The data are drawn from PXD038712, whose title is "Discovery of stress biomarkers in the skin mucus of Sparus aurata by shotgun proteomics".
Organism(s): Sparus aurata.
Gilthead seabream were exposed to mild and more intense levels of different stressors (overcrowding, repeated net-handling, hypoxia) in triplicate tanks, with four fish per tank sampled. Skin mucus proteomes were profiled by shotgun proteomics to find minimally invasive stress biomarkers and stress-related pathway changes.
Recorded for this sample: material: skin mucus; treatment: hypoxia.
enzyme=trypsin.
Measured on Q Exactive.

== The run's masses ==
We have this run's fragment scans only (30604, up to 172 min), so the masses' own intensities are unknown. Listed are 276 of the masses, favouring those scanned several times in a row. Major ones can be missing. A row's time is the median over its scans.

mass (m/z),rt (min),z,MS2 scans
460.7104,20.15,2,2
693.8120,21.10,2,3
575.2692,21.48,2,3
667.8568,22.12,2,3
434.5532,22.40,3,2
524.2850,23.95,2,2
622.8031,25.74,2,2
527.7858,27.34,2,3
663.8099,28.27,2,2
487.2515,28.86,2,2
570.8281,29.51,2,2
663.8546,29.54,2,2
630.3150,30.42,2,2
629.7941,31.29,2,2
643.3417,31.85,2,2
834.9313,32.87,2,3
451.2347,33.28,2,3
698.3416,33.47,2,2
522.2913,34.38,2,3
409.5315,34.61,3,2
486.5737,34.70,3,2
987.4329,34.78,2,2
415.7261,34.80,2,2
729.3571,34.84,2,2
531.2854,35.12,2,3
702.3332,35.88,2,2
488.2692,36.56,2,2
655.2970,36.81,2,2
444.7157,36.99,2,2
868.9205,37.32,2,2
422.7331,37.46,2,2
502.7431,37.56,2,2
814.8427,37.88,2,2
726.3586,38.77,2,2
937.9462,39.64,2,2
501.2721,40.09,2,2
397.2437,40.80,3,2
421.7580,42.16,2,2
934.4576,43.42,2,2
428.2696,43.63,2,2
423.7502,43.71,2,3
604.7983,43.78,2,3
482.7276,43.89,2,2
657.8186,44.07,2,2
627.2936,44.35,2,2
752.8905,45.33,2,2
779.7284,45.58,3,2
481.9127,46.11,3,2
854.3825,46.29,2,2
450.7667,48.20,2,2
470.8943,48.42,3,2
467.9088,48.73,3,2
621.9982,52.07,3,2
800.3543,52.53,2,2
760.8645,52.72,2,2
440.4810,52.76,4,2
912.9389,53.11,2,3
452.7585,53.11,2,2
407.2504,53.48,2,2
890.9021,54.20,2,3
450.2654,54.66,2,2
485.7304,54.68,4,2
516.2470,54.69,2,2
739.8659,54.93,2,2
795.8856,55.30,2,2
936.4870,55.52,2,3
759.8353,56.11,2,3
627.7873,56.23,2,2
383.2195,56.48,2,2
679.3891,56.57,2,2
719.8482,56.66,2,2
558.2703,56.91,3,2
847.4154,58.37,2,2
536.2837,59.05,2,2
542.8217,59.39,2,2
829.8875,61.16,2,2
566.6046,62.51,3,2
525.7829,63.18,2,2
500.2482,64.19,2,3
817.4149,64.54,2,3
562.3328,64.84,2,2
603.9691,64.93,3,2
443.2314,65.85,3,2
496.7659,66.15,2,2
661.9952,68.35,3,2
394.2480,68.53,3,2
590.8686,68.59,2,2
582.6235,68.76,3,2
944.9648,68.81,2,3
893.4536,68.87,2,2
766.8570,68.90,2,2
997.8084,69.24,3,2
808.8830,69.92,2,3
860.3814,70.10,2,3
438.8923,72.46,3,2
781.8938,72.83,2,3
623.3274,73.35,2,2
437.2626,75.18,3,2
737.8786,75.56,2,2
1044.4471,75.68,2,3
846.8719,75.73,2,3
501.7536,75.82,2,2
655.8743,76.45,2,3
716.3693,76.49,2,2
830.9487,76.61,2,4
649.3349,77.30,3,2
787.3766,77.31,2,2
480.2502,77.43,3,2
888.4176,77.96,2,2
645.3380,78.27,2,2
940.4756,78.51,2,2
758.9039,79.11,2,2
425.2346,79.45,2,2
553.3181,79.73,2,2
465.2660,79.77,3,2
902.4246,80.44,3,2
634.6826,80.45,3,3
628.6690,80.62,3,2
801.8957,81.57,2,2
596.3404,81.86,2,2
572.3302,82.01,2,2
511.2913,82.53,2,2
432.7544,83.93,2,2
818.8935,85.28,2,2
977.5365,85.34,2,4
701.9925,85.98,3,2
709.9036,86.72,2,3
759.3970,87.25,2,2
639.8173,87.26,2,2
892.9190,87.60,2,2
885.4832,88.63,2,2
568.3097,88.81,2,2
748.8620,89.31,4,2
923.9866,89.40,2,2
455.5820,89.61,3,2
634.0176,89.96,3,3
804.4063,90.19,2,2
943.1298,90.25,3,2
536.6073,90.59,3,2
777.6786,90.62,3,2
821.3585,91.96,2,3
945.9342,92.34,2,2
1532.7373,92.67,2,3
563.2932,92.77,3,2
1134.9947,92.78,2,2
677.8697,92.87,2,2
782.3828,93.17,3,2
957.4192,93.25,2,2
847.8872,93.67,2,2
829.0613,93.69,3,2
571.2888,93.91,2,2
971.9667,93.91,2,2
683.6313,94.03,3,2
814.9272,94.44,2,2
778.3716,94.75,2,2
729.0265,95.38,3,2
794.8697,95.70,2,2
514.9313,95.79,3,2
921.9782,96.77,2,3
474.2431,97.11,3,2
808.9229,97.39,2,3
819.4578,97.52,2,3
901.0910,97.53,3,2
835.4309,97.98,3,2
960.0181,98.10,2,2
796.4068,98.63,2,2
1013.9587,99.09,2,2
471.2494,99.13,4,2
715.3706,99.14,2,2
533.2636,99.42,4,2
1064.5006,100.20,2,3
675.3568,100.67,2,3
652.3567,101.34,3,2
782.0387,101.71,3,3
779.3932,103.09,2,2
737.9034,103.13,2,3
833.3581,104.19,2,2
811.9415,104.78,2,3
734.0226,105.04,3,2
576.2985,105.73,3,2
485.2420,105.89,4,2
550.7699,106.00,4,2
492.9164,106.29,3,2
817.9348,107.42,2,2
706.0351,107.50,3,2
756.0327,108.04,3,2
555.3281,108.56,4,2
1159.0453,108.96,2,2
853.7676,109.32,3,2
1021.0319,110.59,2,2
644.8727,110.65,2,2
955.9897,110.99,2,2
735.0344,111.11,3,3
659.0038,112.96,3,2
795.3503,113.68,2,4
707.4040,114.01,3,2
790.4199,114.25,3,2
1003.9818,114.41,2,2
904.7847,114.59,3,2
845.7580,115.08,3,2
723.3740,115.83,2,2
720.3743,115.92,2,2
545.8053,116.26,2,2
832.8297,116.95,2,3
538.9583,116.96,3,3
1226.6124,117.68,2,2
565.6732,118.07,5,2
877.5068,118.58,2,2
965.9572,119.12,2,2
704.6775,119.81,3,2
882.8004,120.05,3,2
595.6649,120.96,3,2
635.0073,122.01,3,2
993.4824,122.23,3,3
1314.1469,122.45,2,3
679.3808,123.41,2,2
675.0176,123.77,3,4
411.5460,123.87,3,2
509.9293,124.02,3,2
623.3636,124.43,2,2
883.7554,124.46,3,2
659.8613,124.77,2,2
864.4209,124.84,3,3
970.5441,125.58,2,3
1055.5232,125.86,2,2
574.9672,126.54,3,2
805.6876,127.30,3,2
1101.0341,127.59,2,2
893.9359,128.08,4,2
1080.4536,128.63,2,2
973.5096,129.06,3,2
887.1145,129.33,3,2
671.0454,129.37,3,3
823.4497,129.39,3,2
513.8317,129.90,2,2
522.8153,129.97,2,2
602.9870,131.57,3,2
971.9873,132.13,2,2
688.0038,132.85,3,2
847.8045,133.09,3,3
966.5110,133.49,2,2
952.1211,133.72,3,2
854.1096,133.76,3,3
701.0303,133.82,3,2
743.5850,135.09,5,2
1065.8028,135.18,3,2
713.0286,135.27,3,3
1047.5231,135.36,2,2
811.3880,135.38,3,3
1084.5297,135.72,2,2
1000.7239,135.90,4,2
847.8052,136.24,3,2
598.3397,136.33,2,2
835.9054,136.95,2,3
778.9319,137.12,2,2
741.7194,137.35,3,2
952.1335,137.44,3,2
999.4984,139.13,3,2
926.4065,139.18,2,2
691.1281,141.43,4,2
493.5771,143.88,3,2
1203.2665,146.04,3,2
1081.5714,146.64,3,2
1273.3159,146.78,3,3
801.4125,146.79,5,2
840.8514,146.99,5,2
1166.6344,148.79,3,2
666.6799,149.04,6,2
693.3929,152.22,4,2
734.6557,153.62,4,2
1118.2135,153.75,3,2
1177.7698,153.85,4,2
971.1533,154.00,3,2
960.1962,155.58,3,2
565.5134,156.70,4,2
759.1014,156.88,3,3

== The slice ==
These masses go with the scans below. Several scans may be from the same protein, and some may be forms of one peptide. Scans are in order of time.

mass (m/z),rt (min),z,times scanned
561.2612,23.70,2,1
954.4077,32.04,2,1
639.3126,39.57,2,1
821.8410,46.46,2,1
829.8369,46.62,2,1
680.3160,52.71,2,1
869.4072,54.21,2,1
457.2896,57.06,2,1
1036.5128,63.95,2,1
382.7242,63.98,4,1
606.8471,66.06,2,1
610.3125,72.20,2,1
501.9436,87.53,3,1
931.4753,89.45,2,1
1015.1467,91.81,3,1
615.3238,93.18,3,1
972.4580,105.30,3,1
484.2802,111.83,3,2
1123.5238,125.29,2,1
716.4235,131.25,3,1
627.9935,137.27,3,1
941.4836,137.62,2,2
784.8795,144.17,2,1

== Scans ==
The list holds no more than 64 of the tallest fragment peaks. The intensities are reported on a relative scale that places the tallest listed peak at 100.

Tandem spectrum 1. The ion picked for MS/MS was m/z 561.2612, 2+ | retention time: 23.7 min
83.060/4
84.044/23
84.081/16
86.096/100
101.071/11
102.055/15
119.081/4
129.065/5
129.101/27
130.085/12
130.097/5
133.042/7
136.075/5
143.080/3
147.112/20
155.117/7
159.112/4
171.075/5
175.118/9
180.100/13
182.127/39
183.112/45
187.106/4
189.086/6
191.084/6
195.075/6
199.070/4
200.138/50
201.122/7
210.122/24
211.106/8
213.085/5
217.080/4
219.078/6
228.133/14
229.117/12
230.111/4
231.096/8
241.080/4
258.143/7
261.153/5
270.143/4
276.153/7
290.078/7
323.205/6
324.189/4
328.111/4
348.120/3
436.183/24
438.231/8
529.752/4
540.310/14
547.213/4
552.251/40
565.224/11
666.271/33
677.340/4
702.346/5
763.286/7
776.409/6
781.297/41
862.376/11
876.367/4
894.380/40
Peak annotations:
- y1 +K, 147.11
- y2 +E, 276.15
- y3 +C[+57.0215], 436.18
- y4 +E, 565.22
- y5 +T, 666.27
- y6 +D, 781.30
- y7 +L, 894.38
- b2 +QV, 228.13
- y1-H2O, 129.10
- y1-NH3, 130.09
- y2-H2O, 258.14
- y4-H2O, 547.21
- y6-H2O, 763.29
- y7-H2O, 876.37
- b2-H2O, 210.12
- b2-NH3, 211.11
- b3-H2O, 323.21
- b3-NH3, 324.19
- b4-H2O, 438.23
- a1, 101.07
- a2, 200.14
- parent-H2O++, 552.25
- int DT-CO, 189.09
- int DT-H2O, 199.07
- int LD-CO, 201.12
- int TE-H2O, 213.09
- int DT, 217.08
- int LD, 229.12
- int TE, 231.10
- int EC[+57.0215], 290.08
- E-H2O immonium, 84.04
- K-NH3 immonium, 84.08
- L/I immonium, 86.10
- E immonium, 102.06
- C(cam) immonium, 133.04
Peptide call: QVLDTEC[+57.0215]EK
Probability correct: 0.99
Protein: Mixed lineage kinase domain like pseudokinase (MLKL, A0A671U353)

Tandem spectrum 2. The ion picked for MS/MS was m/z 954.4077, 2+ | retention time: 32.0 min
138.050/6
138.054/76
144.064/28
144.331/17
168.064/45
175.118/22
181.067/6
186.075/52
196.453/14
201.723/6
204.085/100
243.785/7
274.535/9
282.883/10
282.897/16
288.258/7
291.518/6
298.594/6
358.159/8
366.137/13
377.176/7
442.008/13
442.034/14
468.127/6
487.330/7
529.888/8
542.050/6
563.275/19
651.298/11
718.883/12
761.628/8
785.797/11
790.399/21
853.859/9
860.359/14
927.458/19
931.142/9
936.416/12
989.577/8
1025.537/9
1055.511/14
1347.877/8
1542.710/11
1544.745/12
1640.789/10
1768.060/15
Peak annotations:
- y1 +R, 175.12
- y3 +SD, 377.18
- y5 +SV, 563.28
- y8 +GGL, 790.40
- y9 +H, 927.46
- y10 +Q, 1055.51
- y12++ +MD, 651.30
- y16++, 860.36
Peptide call: STSSEDMDQHGGLSVSDR
Probability correct: 0.90
Protein: LIM domain and actin-binding protein 1-like (LOC115584052, A0A671YEX2)

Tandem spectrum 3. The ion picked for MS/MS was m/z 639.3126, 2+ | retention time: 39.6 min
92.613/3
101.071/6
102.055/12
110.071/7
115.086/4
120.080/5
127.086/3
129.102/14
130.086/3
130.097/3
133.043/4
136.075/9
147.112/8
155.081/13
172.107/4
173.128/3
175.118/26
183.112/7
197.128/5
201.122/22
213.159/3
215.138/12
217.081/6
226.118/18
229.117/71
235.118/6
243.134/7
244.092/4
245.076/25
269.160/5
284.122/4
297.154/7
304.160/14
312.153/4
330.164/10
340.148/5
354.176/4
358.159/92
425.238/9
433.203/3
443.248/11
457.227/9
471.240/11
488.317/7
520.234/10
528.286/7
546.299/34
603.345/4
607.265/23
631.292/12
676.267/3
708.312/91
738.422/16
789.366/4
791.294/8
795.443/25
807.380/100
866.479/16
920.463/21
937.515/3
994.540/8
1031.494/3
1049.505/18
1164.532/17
Peak annotations:
- y1 +R, 175.12
- y2 +E, 304.16
- y3 +E, 433.20
- y4 +S, 520.23
- y5 +S, 607.27
- y6 +T, 708.31
- y7 +V, 807.38
- y8 +I, 920.46
- y9 +E, 1049.51
- y10 +D, 1164.53
- b2 +ID, 229.12
- b3 +E, 358.16
- b4 +I, 471.24
- y7-H2O, 789.37
- y9-H2O, 1031.49
- b3-H2O, 340.15
- a2, 201.12
- a3, 330.16
- a4, 443.25
- int IV, 213.16
- int EI-CO, 215.14
- int SE, 217.08
- int EI, 243.13
- int DE, 245.08
- int DEIV, 457.23
- E immonium, 102.06
Peptide call: IDEIVTSSEER
Probability correct: 0.99
Protein: Ig-like domain-containing protein (A0A671USN8)
Likely also present: GEPGAAGPLGPAGAR, 2+, precursor 639.33. Ions: b3 284.12, y6 528.29, y8 738.42, y9 795.44, y10 866.48, y11 937.52, y12 994.54

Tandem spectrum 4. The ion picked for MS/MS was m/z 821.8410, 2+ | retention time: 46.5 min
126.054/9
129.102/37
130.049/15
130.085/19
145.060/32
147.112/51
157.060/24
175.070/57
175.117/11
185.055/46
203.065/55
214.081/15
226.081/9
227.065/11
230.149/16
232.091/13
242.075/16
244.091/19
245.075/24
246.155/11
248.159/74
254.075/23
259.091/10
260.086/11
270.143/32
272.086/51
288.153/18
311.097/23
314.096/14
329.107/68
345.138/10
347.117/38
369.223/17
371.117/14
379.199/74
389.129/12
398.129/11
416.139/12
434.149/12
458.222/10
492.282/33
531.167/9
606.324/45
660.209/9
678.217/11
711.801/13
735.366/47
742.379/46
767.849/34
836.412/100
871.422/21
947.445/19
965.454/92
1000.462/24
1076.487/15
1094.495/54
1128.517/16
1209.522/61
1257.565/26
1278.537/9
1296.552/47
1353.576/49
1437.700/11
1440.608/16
Peak annotations:
- y1 +K, 147.11
- y2 +T, 248.16
- y3 +M, 379.20
- y4 +L, 492.28
- y5 +N, 606.32
- y6 +E, 735.37
- y7 +T, 836.41
- y8 +E, 965.45
- y9 +E, 1094.50
- y10 +D, 1209.52
- y11 +S, 1296.55
- y12 +G, 1353.58
- y13 +S, 1440.61
- b2 +DS, 203.07
- b4 +SG, 347.12
- b5 +S, 434.15
- b7 +DE, 678.22
- y1-H2O, 129.10
- y1-NH3, 130.09
- y2-H2O, 230.15
- y8-H2O, 947.45
- y9-H2O, 1076.49
- y11-H2O, 1278.54
- y13-H2O++, 711.80
- b2-H2O, 185.06
- b3-H2O, 272.09
- b4-H2O, 329.11
- b5-H2O, 416.14
- b6-H2O, 531.17
- b7-H2O, 660.21
- a2, 175.07
- int SG, 145.06
- int SSG-H2O, 214.08
- int EN-H2O, 226.08
- int DE-H2O, 227.07
- int SSG, 232.09
- int GSD-H2O, 242.08
- int EN, 244.09
- int DE, 245.08
- int EE, 259.09
- int GSD, 260.09
- int TEN, 345.14
- int GSDE, 389.13
- int TENL, 458.22
Peptide call: DSSGSDEETENLMTK
Probability correct: 0.99
Protein: GCN1 activator of EIF2AK4 (GCN1, A0A671VNW3)

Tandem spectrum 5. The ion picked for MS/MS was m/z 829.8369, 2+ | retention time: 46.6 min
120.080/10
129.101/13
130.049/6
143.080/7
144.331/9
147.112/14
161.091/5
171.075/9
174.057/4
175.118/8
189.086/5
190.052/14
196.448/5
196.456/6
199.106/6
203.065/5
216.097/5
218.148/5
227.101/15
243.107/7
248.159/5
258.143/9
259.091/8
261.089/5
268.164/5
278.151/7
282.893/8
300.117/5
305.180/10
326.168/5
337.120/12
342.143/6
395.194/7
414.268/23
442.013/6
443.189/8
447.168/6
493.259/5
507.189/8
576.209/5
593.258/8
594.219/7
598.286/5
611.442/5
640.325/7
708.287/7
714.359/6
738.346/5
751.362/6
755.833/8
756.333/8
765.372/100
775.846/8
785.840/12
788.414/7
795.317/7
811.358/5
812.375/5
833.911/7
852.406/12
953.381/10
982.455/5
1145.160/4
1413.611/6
Compared with scan 4, the neutral mass is about 15.99 Da heavier. Recurring here: that scan's b2, y1 and y2. Shifted by that mass: that scan's y3 to 395.19, y6 to 751.36, y7 to 852.41.
Peak annotations:
- y1 +K, 147.11
- y2 +T, 248.16
- y3 +M[+15.9949], 395.19
- y6 +ENL, 751.36
- y7 +T, 852.41
- b2 +DS, 203.07
- y1-H2O, 129.10
- y7-CH4SO, 788.41
Peptide call: DSSGSDEETENLM[+15.9949]TK
Probability correct: 0.90
Protein: GCN1 activator of EIF2AK4 (GCN1, A0A671VNW3)

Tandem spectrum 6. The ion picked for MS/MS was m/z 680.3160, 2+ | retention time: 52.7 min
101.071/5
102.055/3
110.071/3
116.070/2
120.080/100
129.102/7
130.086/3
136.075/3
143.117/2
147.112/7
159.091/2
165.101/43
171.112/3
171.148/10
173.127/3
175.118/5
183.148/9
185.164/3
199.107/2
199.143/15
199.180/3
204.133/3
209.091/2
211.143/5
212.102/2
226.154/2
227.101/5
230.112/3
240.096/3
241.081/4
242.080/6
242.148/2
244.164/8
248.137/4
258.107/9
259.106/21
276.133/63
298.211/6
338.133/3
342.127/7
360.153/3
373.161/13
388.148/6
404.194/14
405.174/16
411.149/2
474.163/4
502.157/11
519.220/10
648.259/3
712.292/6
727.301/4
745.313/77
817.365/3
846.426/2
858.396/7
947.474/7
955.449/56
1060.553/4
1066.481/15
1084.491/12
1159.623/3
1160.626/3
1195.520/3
Peak annotations:
- y1 +K, 147.11
- y2 +P, 244.16
- y3 +C[+57.0215], 404.19
- y4 +D, 519.22
- y5 +E, 648.26
- y6 +P, 745.31
- y6++, 373.16
- y7 +L, 858.40
- y8 +P, 955.45
- y9 +E, 1084.49
- b2 +FQ, 276.13
- b3 +E, 405.17
- y1-H2O, 129.10
- y1-NH3, 130.09
- y2-H2O, 226.15
- y6-H2O, 727.30
- y9-H2O, 1066.48
- b2-NH3, 259.11
- b3-NH3, 388.15
- a2, 248.14
- int PL-CO, 183.15
- int EP-CO, 199.11
- int EP-H2O, 209.09
- int PL, 211.14
- int EP, 227.10
- int QE-CO, 230.11
- int QE-H2O, 240.10
- int QE, 258.11
- int PED, 342.13
- int PEDC[+57.0215], 502.16
- int PLPEDC[+57.0215], 712.29
- Q immonium, 101.07
- E immonium, 102.06
- F immonium, 120.08
Peptide call: FQEPLPEDC[+57.0215]PK
Probability correct: 0.99
Protein: Mixed lineage kinase domain like pseudokinase (MLKL, A0A671U353)

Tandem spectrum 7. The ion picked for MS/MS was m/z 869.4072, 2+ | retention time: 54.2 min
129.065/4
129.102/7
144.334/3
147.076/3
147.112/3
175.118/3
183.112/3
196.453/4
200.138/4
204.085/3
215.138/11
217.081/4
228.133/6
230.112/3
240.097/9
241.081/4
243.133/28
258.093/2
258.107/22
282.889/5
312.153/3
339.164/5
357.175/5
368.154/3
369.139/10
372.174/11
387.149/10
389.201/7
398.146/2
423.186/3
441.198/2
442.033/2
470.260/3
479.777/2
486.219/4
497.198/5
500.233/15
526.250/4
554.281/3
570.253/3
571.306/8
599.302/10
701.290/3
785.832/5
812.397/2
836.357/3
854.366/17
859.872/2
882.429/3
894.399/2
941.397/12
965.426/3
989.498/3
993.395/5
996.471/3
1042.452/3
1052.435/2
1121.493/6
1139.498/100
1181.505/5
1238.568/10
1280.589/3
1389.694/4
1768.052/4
Peak annotations:
- y1 +K, 147.11
- y4 +SYE, 526.25
- y7 +PC[+57.0215]A, 854.37
- y8 +S, 941.40
- y9 +T, 1042.45
- y10 +P, 1139.50
- y10++, 570.25
- y11 +V, 1238.57
- b2 +LE, 243.13
- b3 +E, 372.17
- b4 +Q, 500.23
- b5 +V, 599.30
- y1-H2O, 129.10
- y7-H2O, 836.36
- y10-H2O, 1121.49
- a2, 215.14
- a5, 571.31
- int QV-CO, 200.14
- int QV, 228.13
- int EQ-CO, 230.11
- int EQ-H2O, 240.10
- int EQ, 258.11
- int EQV-H2O, 339.16
- int EQV, 357.18
- int EEQ-H2O, 369.14
- int EEQ, 387.15
- int EEQV, 486.22
Peptide call: LEEQVPTSPC[+57.0215]ASYEK
Probability correct: 0.99
Protein: LIM domain and actin-binding protein 1-like (LOC115584052, A0A671YEX2)

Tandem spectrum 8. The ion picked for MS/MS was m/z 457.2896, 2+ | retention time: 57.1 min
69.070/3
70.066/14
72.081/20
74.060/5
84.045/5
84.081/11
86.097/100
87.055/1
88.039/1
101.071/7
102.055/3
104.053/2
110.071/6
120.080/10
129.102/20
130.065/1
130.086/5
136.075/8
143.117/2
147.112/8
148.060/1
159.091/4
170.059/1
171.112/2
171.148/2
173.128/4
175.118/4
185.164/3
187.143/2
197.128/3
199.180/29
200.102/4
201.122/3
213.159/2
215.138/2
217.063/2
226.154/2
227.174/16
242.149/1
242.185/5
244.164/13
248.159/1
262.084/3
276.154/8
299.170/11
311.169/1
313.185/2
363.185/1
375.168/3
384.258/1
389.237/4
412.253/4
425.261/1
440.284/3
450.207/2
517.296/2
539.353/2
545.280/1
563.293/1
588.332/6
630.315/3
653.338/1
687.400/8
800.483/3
Peak annotations:
- y1 +E, 148.06
- y2 +K, 276.15
- y3 +L, 389.24
- y4 +Q, 517.30
- y5 +A, 588.33
- y6 +V, 687.40
- y7 +L, 800.48
- b2 +IL, 227.17
- a2, 199.18
- int VA-CO, 143.12
- int VA, 171.11
- int LV-CO, 185.16
- int AQ, 200.10
- int LV, 213.16
- int QL, 242.15
- int LK, 242.19
- int VAQ, 299.17
- int AQL, 313.19
- int LVAQ, 412.25
- V immonium, 72.08
- E-H2O immonium, 84.05
- K-NH3 immonium, 84.08
- L/I immonium, 86.10
- Q immonium, 101.07
- E immonium, 102.06
Peptide call: ILVAQLKE
Probability correct: 0.99
Protein: Mixed lineage kinase domain like pseudokinase (MLKL, A0A671U353)

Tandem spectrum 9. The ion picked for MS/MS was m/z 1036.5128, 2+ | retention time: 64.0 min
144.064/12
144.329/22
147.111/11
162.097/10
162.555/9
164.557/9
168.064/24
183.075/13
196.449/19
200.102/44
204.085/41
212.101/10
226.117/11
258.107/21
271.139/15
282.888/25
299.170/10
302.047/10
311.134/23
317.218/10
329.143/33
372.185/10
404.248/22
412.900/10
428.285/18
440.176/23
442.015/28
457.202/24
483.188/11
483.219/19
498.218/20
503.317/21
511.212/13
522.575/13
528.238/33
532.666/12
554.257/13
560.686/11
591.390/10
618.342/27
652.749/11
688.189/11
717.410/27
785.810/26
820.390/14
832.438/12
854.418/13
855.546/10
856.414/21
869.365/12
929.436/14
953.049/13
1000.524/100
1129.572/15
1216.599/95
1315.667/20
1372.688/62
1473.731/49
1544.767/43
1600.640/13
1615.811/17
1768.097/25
Peak annotations:
- y1 +K, 147.11
- y3 +AV, 317.22
- y4 +S, 404.25
- y5 +V, 503.32
- y6 +D, 618.34
- y7 +V, 717.41
- y8 +D, 832.44
- y10 +PA, 1000.52
- y11 +E, 1129.57
- y12 +S, 1216.60
- y13 +V, 1315.67
- y14 +G, 1372.69
- y15 +T, 1473.73
- y16 +A, 1544.77
- y17 +A, 1615.81
- b2 +AQ, 200.10
- b3 +E, 329.14
- b4 +Q, 457.20
- b5 +A, 528.24
- b9, 856.41
- b2-NH3, 183.08
- b3-H2O, 311.13
- b4-NH3, 440.18
- b5-NH3, 511.21
- int QE, 258.11
- int QAA, 271.14
- int QAAT, 372.19
- int PADVD, 498.22
Peptide call: AQEQAATGVSEPADVDVSAVK
Probability correct: 0.99
Protein: Large ribosomal subunit protein bL9m (mrpl9, A0A671W1T4)

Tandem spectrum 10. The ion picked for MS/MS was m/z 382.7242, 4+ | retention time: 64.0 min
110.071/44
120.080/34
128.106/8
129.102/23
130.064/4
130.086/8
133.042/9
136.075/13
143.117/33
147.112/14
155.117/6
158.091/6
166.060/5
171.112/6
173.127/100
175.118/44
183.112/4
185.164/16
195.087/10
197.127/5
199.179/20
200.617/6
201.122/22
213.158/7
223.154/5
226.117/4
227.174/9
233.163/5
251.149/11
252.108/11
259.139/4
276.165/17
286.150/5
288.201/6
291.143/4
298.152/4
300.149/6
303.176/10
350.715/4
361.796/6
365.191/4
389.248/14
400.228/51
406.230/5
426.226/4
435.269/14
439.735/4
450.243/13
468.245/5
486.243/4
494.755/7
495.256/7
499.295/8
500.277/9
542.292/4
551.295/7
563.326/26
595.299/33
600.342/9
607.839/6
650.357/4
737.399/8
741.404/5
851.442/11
Peak annotations:
- y1 +R, 175.12
- y2 +Q, 303.18
- y3 +P, 400.23
- y3++, 200.62
- y4 +V, 499.30
- y5 +T, 600.34
- y6 +H, 737.40
- y7 +N, 851.44
- y7++, 426.23
- y8++ +H, 494.76
- y9++ +L, 551.30
- y10++ +L, 607.84
- b2 +TV, 201.12
- y1-NH3, 158.09
- y2-NH3, 286.15
- y8-NH3++, 486.24
- y9-H2O++, 542.29
- b2-H2O, 183.11
- a2, 173.13
- int VL-CO, 185.16
- int VP, 197.13
- int LL-CO, 199.18
- int VL, 213.16
- int LH-CO, 223.15
- int PQ, 226.12
- int LL, 227.17
- int LH, 251.15
- int HN, 252.11
- int LHN, 365.19
- H immonium, 110.07
- y8++ 13C, 495.26
Peptide call: TVLLLHNHTVPQR
Probability correct: 0.99
Protein: GCN1 activator of EIF2AK4 (GCN1, A0A671VNW3)

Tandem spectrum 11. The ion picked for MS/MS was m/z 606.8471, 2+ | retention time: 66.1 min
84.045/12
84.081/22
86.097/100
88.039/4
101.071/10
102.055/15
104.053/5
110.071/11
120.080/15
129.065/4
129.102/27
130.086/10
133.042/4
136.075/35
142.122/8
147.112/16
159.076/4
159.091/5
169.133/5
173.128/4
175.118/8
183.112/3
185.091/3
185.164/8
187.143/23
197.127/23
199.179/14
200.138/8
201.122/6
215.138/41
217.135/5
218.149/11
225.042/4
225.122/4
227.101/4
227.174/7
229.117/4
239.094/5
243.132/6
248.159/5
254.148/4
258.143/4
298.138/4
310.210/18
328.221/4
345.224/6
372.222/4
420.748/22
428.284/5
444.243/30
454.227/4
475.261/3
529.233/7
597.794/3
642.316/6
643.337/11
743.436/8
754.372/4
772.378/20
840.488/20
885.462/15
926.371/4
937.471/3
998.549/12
Peak annotations:
- y1 +K, 147.11
- y2 +A, 218.15
- y4 +PE, 444.24
- y6 +AQ, 643.34
- y7 +E, 772.38
- y8 +L, 885.46
- y9 +L, 998.55
- b2 +LT, 215.14
- b3 +L, 328.22
- y1-H2O, 129.10
- y1-NH3, 130.09
- y2-H2O, 200.14
- y2-NH3, 201.12
- y7-H2O, 754.37
- b2-H2O, 197.13
- b3-H2O, 310.21
- a2, 187.14
- int LL-CO, 199.18
- int LE-H2O, 225.12
- int PE, 227.10
- int LL, 227.17
- int LE, 243.13
- int PEA, 298.14
- E-H2O immonium, 84.05
- K-NH3 immonium, 84.08
- L/I immonium, 86.10
- Q immonium, 101.07
- E immonium, 102.06
Peptide call: LTLLEAQPEAK
Probability correct: 0.99
Protein: GCN1 activator of EIF2AK4 (GCN1, A0A671VNW3)

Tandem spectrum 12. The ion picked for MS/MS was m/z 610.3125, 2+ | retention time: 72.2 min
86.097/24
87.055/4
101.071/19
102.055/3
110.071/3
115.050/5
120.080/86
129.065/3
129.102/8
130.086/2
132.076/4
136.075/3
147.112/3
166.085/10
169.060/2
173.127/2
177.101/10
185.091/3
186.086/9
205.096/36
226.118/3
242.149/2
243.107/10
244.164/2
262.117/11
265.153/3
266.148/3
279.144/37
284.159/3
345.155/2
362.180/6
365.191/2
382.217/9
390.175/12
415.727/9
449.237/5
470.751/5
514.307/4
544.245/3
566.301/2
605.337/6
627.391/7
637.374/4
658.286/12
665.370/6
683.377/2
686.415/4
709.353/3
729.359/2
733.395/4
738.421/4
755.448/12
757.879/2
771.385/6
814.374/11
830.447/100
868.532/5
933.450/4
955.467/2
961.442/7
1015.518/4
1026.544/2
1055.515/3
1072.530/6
Peak annotations:
- y1 +F, 166.09
- y2 +V, 265.15
- y4 +PS, 449.24
- y5 +R, 605.34
- y6 +Q, 733.40
- y7 +P, 830.45
- y7++, 415.73
- y9 +GQ, 1015.52
- b2 +FG, 205.10
- b3 +G, 262.12
- b4 +Q, 390.18
- b7 +PQR, 771.39
- b9 +PS, 955.47
- y8-H2O++, 470.75
- y10-NH3, 1055.52
- a2, 177.10
- a4, 362.18
- int GG-CO, 87.06
- int GG, 115.05
- int PS, 185.09
- int GQ, 186.09
- int QP, 226.12
- int GGQ, 243.11
- int PSV-H2O, 266.15
- int PSV, 284.16
- int PQR, 382.22
- int PQRPS, 566.30
- int PQRPSV, 665.37
- Q immonium, 101.07
- F immonium, 120.08
Peptide call: FGGQPQRPSVF
Probability correct: 0.99
Protein: Ig-like domain-containing protein (A0A671USN8)

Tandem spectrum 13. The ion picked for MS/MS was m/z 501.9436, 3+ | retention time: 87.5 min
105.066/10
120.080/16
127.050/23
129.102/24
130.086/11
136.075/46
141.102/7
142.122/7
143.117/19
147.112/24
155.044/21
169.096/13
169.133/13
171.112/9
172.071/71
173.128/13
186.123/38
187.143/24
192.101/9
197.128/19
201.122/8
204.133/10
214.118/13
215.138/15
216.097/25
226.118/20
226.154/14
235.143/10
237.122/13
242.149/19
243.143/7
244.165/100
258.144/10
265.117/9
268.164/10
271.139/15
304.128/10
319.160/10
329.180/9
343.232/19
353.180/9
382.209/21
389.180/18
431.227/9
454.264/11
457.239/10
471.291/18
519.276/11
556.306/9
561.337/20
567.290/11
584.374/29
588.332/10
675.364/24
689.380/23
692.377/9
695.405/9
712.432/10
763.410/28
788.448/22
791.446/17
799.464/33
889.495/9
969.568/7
Peak annotations:
- y1 +K, 147.11
- y2 +P, 244.17
- y3 +V, 343.23
- y4 +Q, 471.29
- y5 +I, 584.37
- y6 +Q, 712.43
- y7 +S, 799.46
- y9 +GI, 969.57
- b2 +GN, 172.07
- b3 +V, 271.14
- y1-H2O, 129.10
- y1-NH3, 130.09
- y2-H2O, 226.15
- y4-NH3, 454.26
- y6-NH3, 695.41
- b2-NH3, 155.04
- a3, 243.14
- int GIS, 258.14
- int ISQ, 329.18
- int SQIQ, 457.24
- Y immonium, 136.08
Peptide call: GNVYTGISQIQVPK
Probability correct: 0.99
Protein: Ig-like domain-containing protein (A0A671USN8)

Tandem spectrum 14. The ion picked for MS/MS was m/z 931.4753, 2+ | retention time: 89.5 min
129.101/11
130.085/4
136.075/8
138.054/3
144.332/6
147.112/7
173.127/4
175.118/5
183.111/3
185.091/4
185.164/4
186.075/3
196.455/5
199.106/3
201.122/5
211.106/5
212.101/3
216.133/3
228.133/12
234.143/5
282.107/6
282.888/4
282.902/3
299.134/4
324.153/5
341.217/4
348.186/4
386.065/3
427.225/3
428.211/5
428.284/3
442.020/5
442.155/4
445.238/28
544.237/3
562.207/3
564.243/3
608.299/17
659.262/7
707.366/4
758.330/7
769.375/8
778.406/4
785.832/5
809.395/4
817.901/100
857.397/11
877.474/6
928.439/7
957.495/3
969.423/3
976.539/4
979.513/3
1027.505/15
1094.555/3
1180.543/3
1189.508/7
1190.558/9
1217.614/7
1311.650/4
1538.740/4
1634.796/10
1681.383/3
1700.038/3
Peak annotations:
- y1 +K, 147.11
- y2 +S, 234.14
- y3 +N, 348.19
- y4 +P, 445.24
- y6 +VY, 707.37
- y7 +A, 778.41
- y8 +V, 877.47
- y9 +V, 976.54
- y12 +GYD, 1311.65
- y14++ +PE, 769.38
- y15 +P, 1634.80
- y15++, 817.90
- b2 +VQ, 228.13
- b6, 608.30
- y1-H2O, 129.10
- y1-NH3, 130.09
- y2-H2O, 216.13
- y4-H2O, 427.23
- y4-NH3, 428.21
- y15-NH3++, 809.40
- b2-NH3, 211.11
- int PN, 212.10
- int PNS, 299.13
- int PPE, 324.15
- int PPEGY, 544.24
- int PEGYD, 562.21
- int PPEGYD, 659.26
- Y immonium, 136.08
Peptide call: VQPPEGYDVVAVYPNSK
Probability correct: 0.90
Protein: PDZ and LIM domain protein 4 (PDLIM4, A0A671X9F8)

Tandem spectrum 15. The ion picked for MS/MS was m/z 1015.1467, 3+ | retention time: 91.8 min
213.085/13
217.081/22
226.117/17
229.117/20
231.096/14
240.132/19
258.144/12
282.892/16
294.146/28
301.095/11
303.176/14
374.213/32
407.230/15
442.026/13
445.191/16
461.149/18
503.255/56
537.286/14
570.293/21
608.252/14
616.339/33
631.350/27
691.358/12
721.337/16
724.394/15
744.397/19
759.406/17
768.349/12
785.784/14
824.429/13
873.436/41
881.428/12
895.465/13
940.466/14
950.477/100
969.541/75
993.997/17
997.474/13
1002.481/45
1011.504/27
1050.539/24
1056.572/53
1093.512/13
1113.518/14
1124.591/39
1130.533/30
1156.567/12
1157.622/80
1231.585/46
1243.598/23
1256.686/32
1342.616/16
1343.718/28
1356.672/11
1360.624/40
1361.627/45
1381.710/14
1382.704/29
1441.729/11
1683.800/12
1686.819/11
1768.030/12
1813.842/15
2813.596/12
Peak annotations:
- y3 +QAR, 374.21
- y4 +E, 503.26
- y5 +I, 616.34
- y6 +Q, 744.40
- y7 +E, 873.44
- y8 +E, 1002.48
- y9 +Q, 1130.53
- y10 +T, 1231.59
- y11 +E, 1360.62
- b2 +KE, 258.14
- b6, 724.39
- b8 +SE, 940.47
- b9 +A, 1011.50
- b10 +I, 1124.59
- b15, 1683.80
- y9-NH3, 1113.52
- y11-H2O, 1342.62
- b2-H2O, 240.13
- int DVET, 445.19
- int SEED, 461.15
- y11 13C, 1361.63
Peptide call: KEPQIQSEAISEEDVETQEEQIEQAR
Probability correct: 0.99
Protein: LIM domain and actin-binding protein 1-like (LOC115584052, A0A671YEX2)

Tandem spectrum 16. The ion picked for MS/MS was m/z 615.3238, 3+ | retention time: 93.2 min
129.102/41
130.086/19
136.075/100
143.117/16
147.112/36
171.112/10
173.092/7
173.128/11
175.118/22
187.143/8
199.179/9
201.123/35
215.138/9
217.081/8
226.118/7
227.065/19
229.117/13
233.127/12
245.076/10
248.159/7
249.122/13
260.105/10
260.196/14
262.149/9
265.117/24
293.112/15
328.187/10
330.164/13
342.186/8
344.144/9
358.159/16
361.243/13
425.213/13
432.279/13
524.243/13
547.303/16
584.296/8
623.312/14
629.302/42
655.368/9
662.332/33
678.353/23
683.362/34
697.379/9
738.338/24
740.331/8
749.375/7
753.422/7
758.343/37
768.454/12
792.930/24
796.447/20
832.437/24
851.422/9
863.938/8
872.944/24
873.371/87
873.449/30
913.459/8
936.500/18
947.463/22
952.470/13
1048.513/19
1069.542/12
Peak annotations:
- y1 +K, 147.11
- y2 +L, 260.20
- y3 +T, 361.24
- y4 +A, 432.28
- y5 +D, 547.30
- y6 +D, 662.33
- y8 +GI, 832.44
- y9 +D, 947.46
- y10 +T, 1048.51
- y15++, 792.93
- y16++ +C[+57.0215], 872.94
- b2 +VC[+57.0215], 260.11
- b6, 683.36
- b6++, 342.19
- b7 +I, 796.45
- b10 +TDG, 1069.54
- y1-H2O, 129.10
- y1-NH3, 130.09
- y16-H2O++, 863.94
- a6, 655.37
- a7, 768.45
- int ITD, 330.16
- int IDD, 344.14
- y16++ 13C, 873.45
Peptide call: VC[+57.0215]GRPLITDGIDDATLK
Probability correct: 0.99
Protein: Beta-2-glycoprotein 1 (APOH, A0A671UAX0)

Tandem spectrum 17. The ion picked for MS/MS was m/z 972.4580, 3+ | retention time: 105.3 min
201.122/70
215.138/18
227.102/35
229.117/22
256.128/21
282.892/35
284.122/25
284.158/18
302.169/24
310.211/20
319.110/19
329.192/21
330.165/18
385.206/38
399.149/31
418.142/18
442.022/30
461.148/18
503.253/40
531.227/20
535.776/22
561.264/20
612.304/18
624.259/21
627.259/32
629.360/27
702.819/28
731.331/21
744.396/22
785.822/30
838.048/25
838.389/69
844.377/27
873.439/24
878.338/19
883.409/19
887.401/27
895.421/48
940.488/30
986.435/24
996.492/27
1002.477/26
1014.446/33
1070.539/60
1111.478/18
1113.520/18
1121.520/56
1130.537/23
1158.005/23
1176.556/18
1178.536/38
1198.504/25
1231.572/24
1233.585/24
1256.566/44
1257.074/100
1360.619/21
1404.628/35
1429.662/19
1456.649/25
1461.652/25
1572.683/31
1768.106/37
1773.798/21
Relative to scan 15, this peptide measures about 128.07 Da lighter. Shared peaks include that scan's y4, y6, y7, y8, y9, y10 and y11.
Peak annotations:
- y4, 503.25
- y6 +QI, 744.40
- y7 +E, 873.44
- y8 +E, 1002.48
- y9 +Q, 1130.54
- y10 +T, 1231.57
- y11 +E, 1360.62
- b2 +EP, 227.10
- b8, 883.41
- b9 +I, 996.49
- b13, 1456.65
- y9-NH3, 1113.52
Peptide call: EPQIQSEAISEEDVETQEEQIEQAR
Probability correct: 0.90
Protein: LIM domain and actin-binding protein 1-like (LOC115584052, A0A671YEX2)

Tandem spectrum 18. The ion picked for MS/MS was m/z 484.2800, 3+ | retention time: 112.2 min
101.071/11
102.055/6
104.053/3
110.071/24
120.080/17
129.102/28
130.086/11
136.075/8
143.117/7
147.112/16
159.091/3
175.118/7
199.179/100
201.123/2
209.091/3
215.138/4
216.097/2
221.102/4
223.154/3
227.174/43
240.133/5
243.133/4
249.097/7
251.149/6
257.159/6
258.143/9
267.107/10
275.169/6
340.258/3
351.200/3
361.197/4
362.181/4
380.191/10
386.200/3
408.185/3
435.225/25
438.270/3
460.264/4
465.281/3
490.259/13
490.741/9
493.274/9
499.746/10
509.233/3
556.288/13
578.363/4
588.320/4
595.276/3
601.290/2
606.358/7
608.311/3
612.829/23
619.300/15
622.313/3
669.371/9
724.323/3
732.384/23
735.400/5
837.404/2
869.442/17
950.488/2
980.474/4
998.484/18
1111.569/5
Peak annotations:
- y1 +K, 147.11
- y2 +Q, 275.17
- y4 +SQ, 490.26
- y5 +E, 619.30
- y6 +L, 732.38
- y7 +H, 869.44
- y7++, 435.23
- y8 +E, 998.48
- y8++, 499.75
- y9 +I, 1111.57
- y9++, 556.29
- y10++ +L, 612.83
- y11++ +L, 669.37
- b2 +IL, 227.17
- b3 +L, 340.26
- y1-H2O, 129.10
- y1-NH3, 130.09
- y2-H2O, 257.16
- y2-NH3, 258.14
- y3-NH3, 386.20
- y5-H2O, 601.29
- y8-H2O, 980.47
- y8-H2O++, 490.74
- a2, 199.18
- int IE-CO, 215.14
- int SQ, 216.10
- int HL-CO, 223.15
- int IE, 243.13
- int EH-H2O, 249.10
- int HL, 251.15
- int EH, 267.11
- int IEH-H2O, 362.18
- int IEH, 380.19
- int LIEH, 493.27
- int EHLE, 509.23
- Q immonium, 101.07
- E immonium, 102.06
- H immonium, 110.07
Peptide call: ILLIEHLESQQK
Probability correct: 0.99
Protein: a variant or close relative of Mixed lineage kinase domain like pseudokinase (MLKL, A0A671U353)

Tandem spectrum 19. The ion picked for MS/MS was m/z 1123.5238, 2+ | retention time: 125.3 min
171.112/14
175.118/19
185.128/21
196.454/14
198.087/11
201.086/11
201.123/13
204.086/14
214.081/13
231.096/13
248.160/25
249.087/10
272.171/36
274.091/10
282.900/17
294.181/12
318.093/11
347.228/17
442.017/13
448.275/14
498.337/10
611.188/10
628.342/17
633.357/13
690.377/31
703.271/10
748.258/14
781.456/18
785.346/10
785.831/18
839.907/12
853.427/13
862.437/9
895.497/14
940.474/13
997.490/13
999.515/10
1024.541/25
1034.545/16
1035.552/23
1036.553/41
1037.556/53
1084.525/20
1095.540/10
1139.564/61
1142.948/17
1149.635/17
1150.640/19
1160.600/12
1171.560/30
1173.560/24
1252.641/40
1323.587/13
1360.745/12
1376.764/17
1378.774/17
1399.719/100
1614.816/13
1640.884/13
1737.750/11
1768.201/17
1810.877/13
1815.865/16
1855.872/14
Peak annotations:
- y1 +R, 175.12
- y2 +P, 272.17
- y4 +LL, 498.34
- y7 +GPE, 781.46
- y8 +N, 895.50
- y9 +E, 1024.54
- y10 +D, 1139.56
- y11 +I, 1252.64
- y12 +F, 1399.72
- y16, 1815.87
- b2 +AE, 201.09
- b7, 748.26
- int SDD, 318.09
Peptide call: AETESDDVFIDENGPELLPR
Probability correct: 0.99
Protein: GCN1 activator of EIF2AK4 (GCN1, A0A671VNW3)

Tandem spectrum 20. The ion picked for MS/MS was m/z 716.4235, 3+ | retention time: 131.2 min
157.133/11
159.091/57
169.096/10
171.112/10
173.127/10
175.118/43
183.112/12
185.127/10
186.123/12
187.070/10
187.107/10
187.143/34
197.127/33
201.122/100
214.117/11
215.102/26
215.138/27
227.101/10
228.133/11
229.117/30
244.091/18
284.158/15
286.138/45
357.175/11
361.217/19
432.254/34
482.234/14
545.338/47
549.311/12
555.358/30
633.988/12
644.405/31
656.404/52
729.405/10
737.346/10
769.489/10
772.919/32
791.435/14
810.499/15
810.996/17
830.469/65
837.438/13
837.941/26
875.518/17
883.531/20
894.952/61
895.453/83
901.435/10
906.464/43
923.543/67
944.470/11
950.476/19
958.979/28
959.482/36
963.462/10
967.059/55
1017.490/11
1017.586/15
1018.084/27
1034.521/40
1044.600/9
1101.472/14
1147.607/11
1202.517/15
Peak annotations:
- y1 +R, 175.12
- y5, 555.36
- y6 +T, 656.40
- y7 +I, 769.49
- y8 +N, 883.53
- y15++, 810.50
- y17++ +PE, 923.54
- y18++ +S, 967.06
- y19++ +T, 1017.59
- b2 +LT, 215.14
- b2-H2O, 197.13
- b3-H2O, 284.16
- a2, 187.14
- int TSP, 286.14
- y15++ 13C, 811.00
- y19++ 13C, 1018.08
Peptide call: LTSPEALRPSVINITGPLIR
Probability correct: 0.90
Protein: GCN1 activator of EIF2AK4 (GCN1, A0A671VNW3)

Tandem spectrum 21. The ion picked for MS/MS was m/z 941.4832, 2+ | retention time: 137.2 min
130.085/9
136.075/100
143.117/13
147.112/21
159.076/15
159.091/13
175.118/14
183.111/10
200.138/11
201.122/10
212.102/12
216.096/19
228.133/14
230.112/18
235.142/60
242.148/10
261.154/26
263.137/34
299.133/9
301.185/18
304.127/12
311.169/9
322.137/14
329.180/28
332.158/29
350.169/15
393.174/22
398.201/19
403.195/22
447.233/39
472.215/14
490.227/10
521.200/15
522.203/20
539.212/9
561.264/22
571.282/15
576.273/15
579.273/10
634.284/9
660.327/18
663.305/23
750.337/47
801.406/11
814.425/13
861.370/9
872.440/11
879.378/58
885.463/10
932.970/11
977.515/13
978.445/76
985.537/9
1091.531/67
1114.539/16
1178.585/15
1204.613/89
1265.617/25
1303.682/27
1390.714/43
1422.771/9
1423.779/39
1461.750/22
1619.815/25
Peak annotations:
- y1 +K, 147.11
- y2 +N, 261.15
- y3 +W, 447.23
- y4 +E, 576.27
- y5 +S, 663.31
- y6 +S, 750.34
- y7 +E, 879.38
- y8 +V, 978.45
- y9 +L, 1091.53
- y10 +L, 1204.61
- y11 +V, 1303.68
- y12 +S, 1390.71
- y13 +A, 1461.75
- y15 +SA, 1619.82
- b2 +VY, 263.14
- b3 +S, 350.17
- b6 +AAS, 579.27
- y1-NH3, 130.09
- y7-H2O, 861.37
- y15-H2O++, 801.41
- b3-H2O, 332.16
- b4-H2O, 403.20
- b6-H2O, 561.26
- b7-H2O, 660.33
- a2, 235.14
- parent-NH3++, 932.97
- int SA, 159.08
- int SAA-H2O, 212.10
- int SAA, 230.11
- int YSA-H2O, 304.13
- int YSA, 322.14
- int AASV, 329.18
- int YSAA, 393.17
- Y immonium, 136.08
- W immonium, 159.09
Peptide call: VYSAASVLLVESSEWNK
Probability correct: 0.99
Protein: Ig-like domain-containing protein (A0A671USN8)

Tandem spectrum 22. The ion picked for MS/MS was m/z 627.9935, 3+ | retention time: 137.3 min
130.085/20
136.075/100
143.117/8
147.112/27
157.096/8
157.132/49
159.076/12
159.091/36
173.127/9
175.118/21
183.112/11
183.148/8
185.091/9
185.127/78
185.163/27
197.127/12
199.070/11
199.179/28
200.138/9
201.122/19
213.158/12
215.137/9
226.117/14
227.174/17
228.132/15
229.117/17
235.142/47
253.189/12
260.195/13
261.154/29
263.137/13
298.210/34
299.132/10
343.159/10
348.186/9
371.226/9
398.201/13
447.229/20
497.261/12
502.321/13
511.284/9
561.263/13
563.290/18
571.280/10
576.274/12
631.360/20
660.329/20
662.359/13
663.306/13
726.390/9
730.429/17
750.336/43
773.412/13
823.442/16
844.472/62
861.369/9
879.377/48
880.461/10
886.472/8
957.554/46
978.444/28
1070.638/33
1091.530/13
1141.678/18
Same neutral mass as scan 21, at another charge and at about the same time. Recurring here: scan 21's y2, y3, y4, y5, y6, y7, y8 and y9.
Peak annotations:
- y1 +K, 147.11
- y2 +N, 261.15
- y3 +W, 447.23
- y4 +E, 576.27
- y5 +S, 663.31
- y6 +S, 750.34
- y7 +E, 879.38
- y8 +V, 978.44
- y9 +L, 1091.53
- b2 +VY, 263.14
- y1-NH3, 130.09
- y7-H2O, 861.37
- b6-H2O, 561.26
- b7-H2O, 660.33
- b8-H2O, 773.41
- a2, 235.14
- int ASVL, 371.23
- Y immonium, 136.08
- W immonium, 159.09
Peptide call: VYSAASVLLVESSEWNK
Probability correct: 0.99
Protein: Ig-like domain-containing protein (A0A671USN8)

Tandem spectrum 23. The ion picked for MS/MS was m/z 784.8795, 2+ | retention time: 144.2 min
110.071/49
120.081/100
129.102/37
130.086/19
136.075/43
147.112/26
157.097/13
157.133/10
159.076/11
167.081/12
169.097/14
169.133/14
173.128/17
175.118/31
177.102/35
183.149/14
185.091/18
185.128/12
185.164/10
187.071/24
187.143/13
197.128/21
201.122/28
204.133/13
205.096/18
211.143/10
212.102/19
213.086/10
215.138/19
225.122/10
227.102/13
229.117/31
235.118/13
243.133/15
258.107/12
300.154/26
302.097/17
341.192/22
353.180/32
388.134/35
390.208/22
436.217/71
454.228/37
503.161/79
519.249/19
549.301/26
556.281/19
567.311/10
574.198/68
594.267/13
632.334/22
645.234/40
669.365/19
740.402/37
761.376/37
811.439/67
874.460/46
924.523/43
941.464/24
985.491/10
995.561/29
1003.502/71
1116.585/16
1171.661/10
Peak annotations:
- y1 +K, 147.11
- y2 +G, 204.13
- y3 +H, 341.19
- y5 +NT, 556.28
- y6 +L, 669.37
- y7 +A, 740.40
- y8 +A, 811.44
- y9 +L, 924.52
- y10 +A, 995.56
- b3 +C[+39.9949]ML, 388.13
- b4 +D, 503.16
- b5 +A, 574.20
- b6 +A, 645.23
- y1-H2O, 129.10
- y1-NH3, 130.09
- int DAA, 258.11
- int LDA, 300.15
- H immonium, 110.07
Peptide call: C[+39.9949]MLDAALAALNTHGK
Probability correct: 0.70
Protein: GCN1 activator of EIF2AK4 (GCN1, A0A671VNW3), if the peptide is right

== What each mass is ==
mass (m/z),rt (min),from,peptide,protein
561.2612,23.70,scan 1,QVLDTEC[+57.0215]EK,MLKL
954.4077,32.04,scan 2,STSSEDMDQHGGLSVSDR,LIM domain and actin-binding protein 1-like (A0A671YEX2)
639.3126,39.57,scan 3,IDEIVTSSEER,Ig-like domain-containing protein (A0A671USN8)
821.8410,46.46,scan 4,DSSGSDEETENLMTK,GCN1
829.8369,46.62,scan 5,DSSGSDEETENLM[+15.9949]TK,GCN1
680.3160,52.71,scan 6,FQEPLPEDC[+57.0215]PK,MLKL
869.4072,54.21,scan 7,LEEQVPTSPC[+57.0215]ASYEK,LIM domain and actin-binding protein 1-like (A0A671YEX2)
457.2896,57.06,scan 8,ILVAQLKE,MLKL
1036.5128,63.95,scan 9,AQEQAATGVSEPADVDVSAVK,mrpl9
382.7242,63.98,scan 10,TVLLLHNHTVPQR,GCN1
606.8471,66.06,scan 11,LTLLEAQPEAK,GCN1
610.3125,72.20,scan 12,FGGQPQRPSVF,Ig-like domain-containing protein (A0A671USN8)
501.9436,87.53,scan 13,GNVYTGISQIQVPK,Ig-like domain-containing protein (A0A671USN8)
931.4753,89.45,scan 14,VQPPEGYDVVAVYPNSK,PDLIM4
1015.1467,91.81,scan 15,KEPQIQSEAISEEDVETQEEQIEQAR,LIM domain and actin-binding protein 1-like (A0A671YEX2)
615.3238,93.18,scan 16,VC[+57.0215]GRPLITDGIDDATLK,APOH
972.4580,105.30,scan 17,EPQIQSEAISEEDVETQEEQIEQAR,LIM domain and actin-binding protein 1-like (A0A671YEX2)
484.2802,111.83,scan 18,ILLIEHLESQQK,a variant or close relative of MLKL
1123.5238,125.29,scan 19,AETESDDVFIDENGPELLPR,GCN1
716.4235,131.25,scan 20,LTSPEALRPSVINITGPLIR,GCN1
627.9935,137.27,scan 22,VYSAASVLLVESSEWNK,Ig-like domain-containing protein (A0A671USN8)
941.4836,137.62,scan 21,VYSAASVLLVESSEWNK,Ig-like domain-containing protein (A0A671USN8)
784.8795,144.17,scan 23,C[+39.9949]MLDAALAALNTHGK (uncertain),"GCN1, if the peptide is right"

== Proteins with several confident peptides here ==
- Scans 1, 6, 8 and 18: 4 peptides of Mixed lineage kinase domain like pseudokinase (MLKL, A0A671U353) or of its close relatives.
- Scans 2, 7, 15 and 17: 4 peptides of LIM domain and actin-binding protein 1-like (LOC115584052, A0A671YEX2). These scans cover residues 162-176, 205-222 and 565-590 of its 668 residues.
- Scans 3, 12, 13, 21 and 22: 4 peptides of Ig-like domain-containing protein (A0A671USN8). These scans cover residues 195-208, 287-297, 304-320 and 453-463 of its 582 residues.
- Scans 4, 5, 10, 11, 19 and 20: 5 peptides of GCN1 activator of EIF2AK4 (GCN1, A0A671VNW3). These scans cover residues 494-504, 938-950, 978-992, 1005-1024 and 2277-2296 of its 2656 residues. Scan 23 may belong here too.